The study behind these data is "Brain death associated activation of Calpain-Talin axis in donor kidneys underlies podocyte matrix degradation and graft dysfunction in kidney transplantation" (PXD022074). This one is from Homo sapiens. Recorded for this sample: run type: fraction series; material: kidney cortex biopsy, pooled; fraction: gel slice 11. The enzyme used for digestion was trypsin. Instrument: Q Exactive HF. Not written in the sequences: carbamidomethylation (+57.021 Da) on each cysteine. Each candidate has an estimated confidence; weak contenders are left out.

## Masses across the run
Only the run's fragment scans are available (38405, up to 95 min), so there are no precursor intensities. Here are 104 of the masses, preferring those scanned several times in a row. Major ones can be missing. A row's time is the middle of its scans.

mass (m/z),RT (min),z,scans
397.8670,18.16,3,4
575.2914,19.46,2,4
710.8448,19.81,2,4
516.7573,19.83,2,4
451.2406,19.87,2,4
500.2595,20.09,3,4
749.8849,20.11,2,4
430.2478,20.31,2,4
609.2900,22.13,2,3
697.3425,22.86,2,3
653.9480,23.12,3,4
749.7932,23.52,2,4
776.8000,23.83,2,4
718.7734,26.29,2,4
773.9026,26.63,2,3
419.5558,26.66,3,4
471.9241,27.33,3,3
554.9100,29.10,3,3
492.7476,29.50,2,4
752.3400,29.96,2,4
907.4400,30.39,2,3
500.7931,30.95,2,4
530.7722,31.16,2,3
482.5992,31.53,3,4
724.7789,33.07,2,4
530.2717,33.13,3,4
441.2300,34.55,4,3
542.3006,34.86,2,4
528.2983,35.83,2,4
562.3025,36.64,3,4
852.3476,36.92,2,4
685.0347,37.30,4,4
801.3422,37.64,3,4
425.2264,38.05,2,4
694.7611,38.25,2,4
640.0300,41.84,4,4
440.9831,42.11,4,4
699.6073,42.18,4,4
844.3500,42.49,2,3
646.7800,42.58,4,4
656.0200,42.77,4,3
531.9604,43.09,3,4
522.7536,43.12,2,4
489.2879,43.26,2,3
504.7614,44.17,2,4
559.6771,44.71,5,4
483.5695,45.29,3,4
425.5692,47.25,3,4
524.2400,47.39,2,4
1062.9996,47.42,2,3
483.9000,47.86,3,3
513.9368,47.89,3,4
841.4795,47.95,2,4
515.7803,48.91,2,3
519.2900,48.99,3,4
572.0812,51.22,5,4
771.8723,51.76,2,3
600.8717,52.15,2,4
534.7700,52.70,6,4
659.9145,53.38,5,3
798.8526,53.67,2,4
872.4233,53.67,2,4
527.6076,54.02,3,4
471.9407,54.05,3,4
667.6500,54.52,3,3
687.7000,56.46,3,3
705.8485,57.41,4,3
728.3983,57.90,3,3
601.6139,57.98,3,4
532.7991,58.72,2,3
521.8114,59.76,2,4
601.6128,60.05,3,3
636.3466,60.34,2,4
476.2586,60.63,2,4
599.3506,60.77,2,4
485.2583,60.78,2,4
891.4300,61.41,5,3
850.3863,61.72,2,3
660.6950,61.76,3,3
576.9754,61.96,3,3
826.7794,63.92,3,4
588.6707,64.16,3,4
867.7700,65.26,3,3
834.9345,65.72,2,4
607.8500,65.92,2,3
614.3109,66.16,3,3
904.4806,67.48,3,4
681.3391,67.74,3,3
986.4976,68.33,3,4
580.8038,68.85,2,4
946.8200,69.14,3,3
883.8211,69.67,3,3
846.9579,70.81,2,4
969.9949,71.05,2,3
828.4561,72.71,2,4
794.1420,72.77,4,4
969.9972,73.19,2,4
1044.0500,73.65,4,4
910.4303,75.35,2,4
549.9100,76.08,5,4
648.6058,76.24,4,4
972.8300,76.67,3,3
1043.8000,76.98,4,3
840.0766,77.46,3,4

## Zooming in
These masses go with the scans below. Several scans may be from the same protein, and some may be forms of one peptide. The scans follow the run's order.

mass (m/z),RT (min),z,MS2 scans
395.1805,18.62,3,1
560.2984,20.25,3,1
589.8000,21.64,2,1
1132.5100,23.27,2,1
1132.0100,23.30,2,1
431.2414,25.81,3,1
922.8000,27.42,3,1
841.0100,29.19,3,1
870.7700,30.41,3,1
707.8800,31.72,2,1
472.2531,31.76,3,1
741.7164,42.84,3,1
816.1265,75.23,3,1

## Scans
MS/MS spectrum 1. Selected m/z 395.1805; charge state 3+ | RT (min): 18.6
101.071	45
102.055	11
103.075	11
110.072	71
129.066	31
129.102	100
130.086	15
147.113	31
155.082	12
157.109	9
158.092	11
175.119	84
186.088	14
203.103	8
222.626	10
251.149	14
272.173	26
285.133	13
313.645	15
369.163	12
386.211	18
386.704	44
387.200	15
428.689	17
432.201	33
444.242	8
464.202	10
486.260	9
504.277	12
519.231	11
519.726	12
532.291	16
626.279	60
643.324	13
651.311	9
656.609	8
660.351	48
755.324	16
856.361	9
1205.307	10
Fragment assignments: 175.12 y1 +R, 272.17 y2 +P, 432.20 y3 +C, 285.13 y4^2 +H, 626.28 y5 +G, 313.65 y5^2, 755.32 y6 +E, 856.36 y7 +T, 428.69 y7^2, 464.20 y8^2 +A, 129.07 b2 +AG, 157.11 y1-H2O, 158.09 y1-NH3, 369.16 y6-H2O^2, 519.23 y9-H2O^2, 519.73 y9-NH3^2, 101.07 a2, 186.09 GQ internal, 102.06 immonium E, 110.07 immonium H
Peptide call: AGQATEGHCPR
Estimated confidence: very high
Source protein: Selenocysteine-specific elongation factor (EEFSEC, P57772)

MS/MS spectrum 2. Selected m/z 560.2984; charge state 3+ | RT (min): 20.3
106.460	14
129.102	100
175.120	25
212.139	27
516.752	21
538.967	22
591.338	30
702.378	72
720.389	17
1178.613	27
Fragment assignments: 175.12 y1 +R, 591.34 y5, 720.39 y6 +E, 1178.61 y10, 702.38 b12^2, 516.75 y9-H2O^2, 212.14 b2-CH4SO, 538.97 precursor-CH4SO^3
Peptide call: M(ox)KPKKENSETTLTR
Estimated confidence: high
Source protein: Ladinin-1 (LAD1, O00515)

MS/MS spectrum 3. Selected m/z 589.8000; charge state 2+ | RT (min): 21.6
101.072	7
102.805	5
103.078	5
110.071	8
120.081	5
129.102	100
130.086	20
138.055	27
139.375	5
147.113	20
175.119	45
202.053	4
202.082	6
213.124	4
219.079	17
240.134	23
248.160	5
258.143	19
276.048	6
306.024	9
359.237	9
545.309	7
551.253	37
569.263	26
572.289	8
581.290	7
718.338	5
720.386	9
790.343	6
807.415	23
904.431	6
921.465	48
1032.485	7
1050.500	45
Fragment assignments: 175.12 y1 +R, 720.39 y6, 807.42 y7 +S, 921.47 y8 +N, 1050.50 y9 +E, 258.14 b2 +KE, 790.34 b7, 904.43 y8-NH3, 1032.49 y9-H2O, 240.13 b2-H2O, 581.29 precursor-NH3^2, 202.08 NS internal
Peptide call: KENSETTLTR
Estimated confidence: high
Source protein: Ladinin-1 (LAD1, O00515)

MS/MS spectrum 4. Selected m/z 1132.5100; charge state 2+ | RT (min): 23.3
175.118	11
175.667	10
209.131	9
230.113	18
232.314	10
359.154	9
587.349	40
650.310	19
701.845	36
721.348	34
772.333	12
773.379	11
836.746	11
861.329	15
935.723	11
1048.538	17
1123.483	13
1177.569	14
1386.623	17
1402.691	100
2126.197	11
Fragment assignments: 175.12 y1 +R, 650.31 y6, 721.35 y7 +A, 1048.54 y10 +AQK, 1177.57 y11 +E, 1402.69 y13 +PQ, 701.85 y13^2, 230.11 b2 +TQ, 359.15 b3 +E, 861.33 b8, 1123.48 precursor-NH3^2
Peptide call: TQESGDQDPQEAQKASSATER with an M+1 precursor
Estimated confidence: high
Source protein: Ladinin-1 (LAD1, O00515)

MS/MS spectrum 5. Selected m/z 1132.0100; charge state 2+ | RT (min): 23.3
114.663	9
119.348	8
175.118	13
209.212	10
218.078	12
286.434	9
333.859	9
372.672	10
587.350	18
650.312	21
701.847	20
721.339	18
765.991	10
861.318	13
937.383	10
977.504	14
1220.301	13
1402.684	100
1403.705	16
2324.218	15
Fragment assignments: 175.12 y1 +R, 650.31 y6, 721.34 y7 +A, 977.50 y9 +QK, 1402.68 y13, 701.85 y13^2, 861.32 b8
Peptide call: TQESGDQDPQEAQKASSATER
Estimated confidence: high
Source protein: Ladinin-1 (LAD1, O00515)

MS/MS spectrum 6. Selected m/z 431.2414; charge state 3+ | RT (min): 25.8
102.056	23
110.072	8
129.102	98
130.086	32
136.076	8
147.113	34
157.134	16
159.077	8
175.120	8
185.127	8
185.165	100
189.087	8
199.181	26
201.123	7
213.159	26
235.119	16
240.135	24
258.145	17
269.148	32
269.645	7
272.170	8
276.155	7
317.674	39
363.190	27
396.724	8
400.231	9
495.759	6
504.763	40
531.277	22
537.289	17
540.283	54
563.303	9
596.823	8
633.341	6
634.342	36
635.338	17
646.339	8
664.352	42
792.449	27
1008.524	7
Fragment assignments: 147.11 y1 +K, 276.16 y2 +E, 363.19 y3 +S, 563.30 y5 +SL, 664.35 y6 +T, 792.45 y7 +K, 396.72 y7^2, 1008.52 y9 +SE, 504.76 y9^2, 540.28 y10^2 +A, 596.82 y11^2 +L, 213.16 b2 +VL, 129.10 y1-H2O, 130.09 y1-NH3, 258.15 y2-H2O, 646.34 y6-H2O, 495.76 y9-H2O^2, 531.28 y10-H2O^2, 185.17 a2, 157.13 LA-CO internal, 159.08 AS internal, 185.13 LA internal, 189.09 TS internal, 201.12 SL internal, 102.06 immonium E
Peptide call: VLASEKTSLSEK
Estimated confidence: very high
Source protein: Ladinin-1 (LAD1, O00515)

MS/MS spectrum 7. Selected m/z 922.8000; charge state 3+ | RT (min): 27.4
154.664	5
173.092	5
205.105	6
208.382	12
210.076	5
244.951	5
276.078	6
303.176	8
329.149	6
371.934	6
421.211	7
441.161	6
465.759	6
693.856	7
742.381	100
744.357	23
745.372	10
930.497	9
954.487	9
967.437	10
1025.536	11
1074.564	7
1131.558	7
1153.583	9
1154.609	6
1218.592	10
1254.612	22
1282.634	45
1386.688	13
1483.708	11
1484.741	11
Fragment assignments: 303.18 y2 +QR, 930.50 y8, 465.76 y8^2, 1074.56 y10 +GS, 1131.56 y11 +G, 1218.59 y12 +S, 1386.69 y14 +PA, 693.86 y14^2, 742.38 y15^2 +P, 744.36 b7, 421.21 b8^2 +P, 954.49 b9 +L, 1025.54 b10 +A, 1153.58 b11 +Q, 1282.63 b12 +E, 745.37 y6-NH3, 173.09 AT internal
Peptide call: RATASEQPLAQEPPASGGSPATTKEQR with an M+1 precursor
Estimated confidence: high
Source protein: Ladinin-1 (LAD1, O00515)

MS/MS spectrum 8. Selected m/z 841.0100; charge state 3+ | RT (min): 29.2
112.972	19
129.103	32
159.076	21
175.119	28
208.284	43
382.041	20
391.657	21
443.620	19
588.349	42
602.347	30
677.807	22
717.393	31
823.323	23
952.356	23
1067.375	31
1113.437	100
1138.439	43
Fragment assignments: nothing assigned
Peptide call: none found

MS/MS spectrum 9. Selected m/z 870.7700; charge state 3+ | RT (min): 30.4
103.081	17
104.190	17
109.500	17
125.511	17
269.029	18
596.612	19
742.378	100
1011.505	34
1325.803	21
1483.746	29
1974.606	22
Fragment assignments: 1483.75 y15, 742.38 y15^2, 1011.51 y20^2
Peptide call: ATASEQPLAQEPPASGGSPATTKEQR with an M+1 precursor
Estimated confidence: low
Source protein: Ladinin-1 (LAD1, O00515), if the peptide is right

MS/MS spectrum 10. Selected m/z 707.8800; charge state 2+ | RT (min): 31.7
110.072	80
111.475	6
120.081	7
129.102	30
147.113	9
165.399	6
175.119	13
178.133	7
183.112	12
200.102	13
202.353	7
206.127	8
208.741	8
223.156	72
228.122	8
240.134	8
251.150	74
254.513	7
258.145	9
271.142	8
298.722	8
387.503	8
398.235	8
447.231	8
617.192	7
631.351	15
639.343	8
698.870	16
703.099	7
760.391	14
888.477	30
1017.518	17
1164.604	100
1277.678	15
Fragment assignments: 175.12 y1 +R, 447.23 y4 +GQS, 631.35 y6 +LA, 760.39 y7 +E, 888.48 y8 +K, 1017.52 y9 +E, 1164.60 y10 +F, 1277.68 y11 +L, 639.34 y11^2, 251.15 b2 +HL, 223.16 a2, 698.87 precursor-H2O^2, 240.13 EK-H2O internal, 258.15 EK internal, 110.07 immonium H, 120.08 immonium F
Peptide call: HLFEKELAGQSR
Estimated confidence: high
Source protein: Ladinin-1 (LAD1, O00515)

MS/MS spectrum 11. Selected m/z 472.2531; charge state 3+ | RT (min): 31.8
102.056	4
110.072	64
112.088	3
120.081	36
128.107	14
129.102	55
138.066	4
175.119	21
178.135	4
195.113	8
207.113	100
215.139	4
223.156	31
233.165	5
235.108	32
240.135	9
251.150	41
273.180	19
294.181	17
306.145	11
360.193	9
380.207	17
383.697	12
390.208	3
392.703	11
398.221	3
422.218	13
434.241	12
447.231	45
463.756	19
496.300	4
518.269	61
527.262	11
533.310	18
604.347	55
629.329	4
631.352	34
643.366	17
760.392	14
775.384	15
The same neutral mass as scan 10, at another charge and at about the same time. Recurring here: that scan's b2, y1, y4, y6 and y7.
Fragment assignments: 175.12 y1 +R, 390.21 y3 +QS, 447.23 y4 +G, 518.27 y5 +A, 631.35 y6 +L, 760.39 y7 +E, 251.15 b2 +HL, 398.22 b3 +F, 527.26 b4 +E, 392.70 b6^2 +KE, 380.21 b3-H2O, 383.70 b6-H2O^2, 223.16 a2, 102.06 immonium E, 110.07 immonium H, 112.09 immonium R-NH3, 120.08 immonium F
Peptide call: HLFEKELAGQSR
Estimated confidence: very high
Source protein: Ladinin-1 (LAD1, O00515)

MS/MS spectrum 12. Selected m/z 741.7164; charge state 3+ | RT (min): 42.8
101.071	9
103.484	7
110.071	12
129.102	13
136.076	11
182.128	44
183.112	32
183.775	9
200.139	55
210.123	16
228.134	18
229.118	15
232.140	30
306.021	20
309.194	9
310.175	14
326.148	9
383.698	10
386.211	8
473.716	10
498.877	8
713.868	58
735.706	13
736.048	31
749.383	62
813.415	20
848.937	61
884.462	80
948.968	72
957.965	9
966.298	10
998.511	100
Fragment assignments: 232.14 y2 +GR, 713.87 y12^2, 749.38 y13^2 +A, 813.42 y14^2 +Q, 848.94 y15^2 +A, 884.46 y16^2 +A, 948.97 y17^2 +E, 998.51 y18^2 +V, 228.13 b2 +QV, 210.12 b2-H2O, 309.19 b3-H2O, 310.18 b3-NH3, 101.07 a1, 200.14 a2, 735.71 precursor-H2O^3, 736.05 precursor-NH3^3, 229.12 VE internal
Peptide call: QVVEAAQAPIQERLEAEEGR
Estimated confidence: high
Source protein: Ladinin-1 (LAD1, O00515)

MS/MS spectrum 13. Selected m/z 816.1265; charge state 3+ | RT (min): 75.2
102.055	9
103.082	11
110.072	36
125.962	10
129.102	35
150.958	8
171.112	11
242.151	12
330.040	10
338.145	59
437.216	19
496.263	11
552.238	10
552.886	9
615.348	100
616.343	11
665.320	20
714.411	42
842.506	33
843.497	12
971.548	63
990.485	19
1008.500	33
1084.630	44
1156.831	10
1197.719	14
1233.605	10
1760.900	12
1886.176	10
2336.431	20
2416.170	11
Fragment assignments: 615.35 y5, 714.41 y6 +V, 842.51 y7 +K, 971.55 y8 +E, 1084.63 y9 +L, 1197.72 y10 +L, 338.15 b3 +(ac)-ASH, 437.22 b4 +V, 552.24 b5 +D, 665.32 b6 +L, 1008.50 b9 +LTE, 990.49 b9-H2O, 242.15 LQ internal, 102.06 immonium E, 110.07 immonium H
Peptide call: (ac)-ASHVDLLTELQLLEKVPTLER
Estimated confidence: very high
Source protein: Protein phosphatase 1 regulatory inhibitor subunit 16B (PPP1R16B, Q96T49)

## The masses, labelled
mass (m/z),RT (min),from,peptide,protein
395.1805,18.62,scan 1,AGQATEGHCPR,EEFSEC
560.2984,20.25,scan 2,M(ox)KPKKENSETTLTR,LAD1
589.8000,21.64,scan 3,KENSETTLTR,LAD1
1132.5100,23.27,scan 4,TQESGDQDPQEAQKASSATER with an M+1 precursor,LAD1
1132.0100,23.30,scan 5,TQESGDQDPQEAQKASSATER,LAD1
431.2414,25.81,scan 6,VLASEKTSLSEK,LAD1
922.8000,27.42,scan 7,RATASEQPLAQEPPASGGSPATTKEQR with an M+1 precursor,LAD1
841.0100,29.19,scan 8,no label,-
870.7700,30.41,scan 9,ATASEQPLAQEPPASGGSPATTKEQR with an M+1 precursor (uncertain),"LAD1, if the peptide is right"
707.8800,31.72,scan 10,HLFEKELAGQSR,LAD1
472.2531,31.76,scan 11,HLFEKELAGQSR,LAD1
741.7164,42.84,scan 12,QVVEAAQAPIQERLEAEEGR,LAD1
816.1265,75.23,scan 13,(ac)-ASHVDLLTELQLLEKVPTLER,PPP1R16B

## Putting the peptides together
- Scans 2, 3, 4, 5, 6, 7, 10, 11 and 12: 7 peptides of Ladinin-1 (LAD1, O00515). These scans cover residues 100-119, 206-217, 283-309, 378-391, 443-454 and 482-502 of its 517 residues. Scan 9 may belong here too.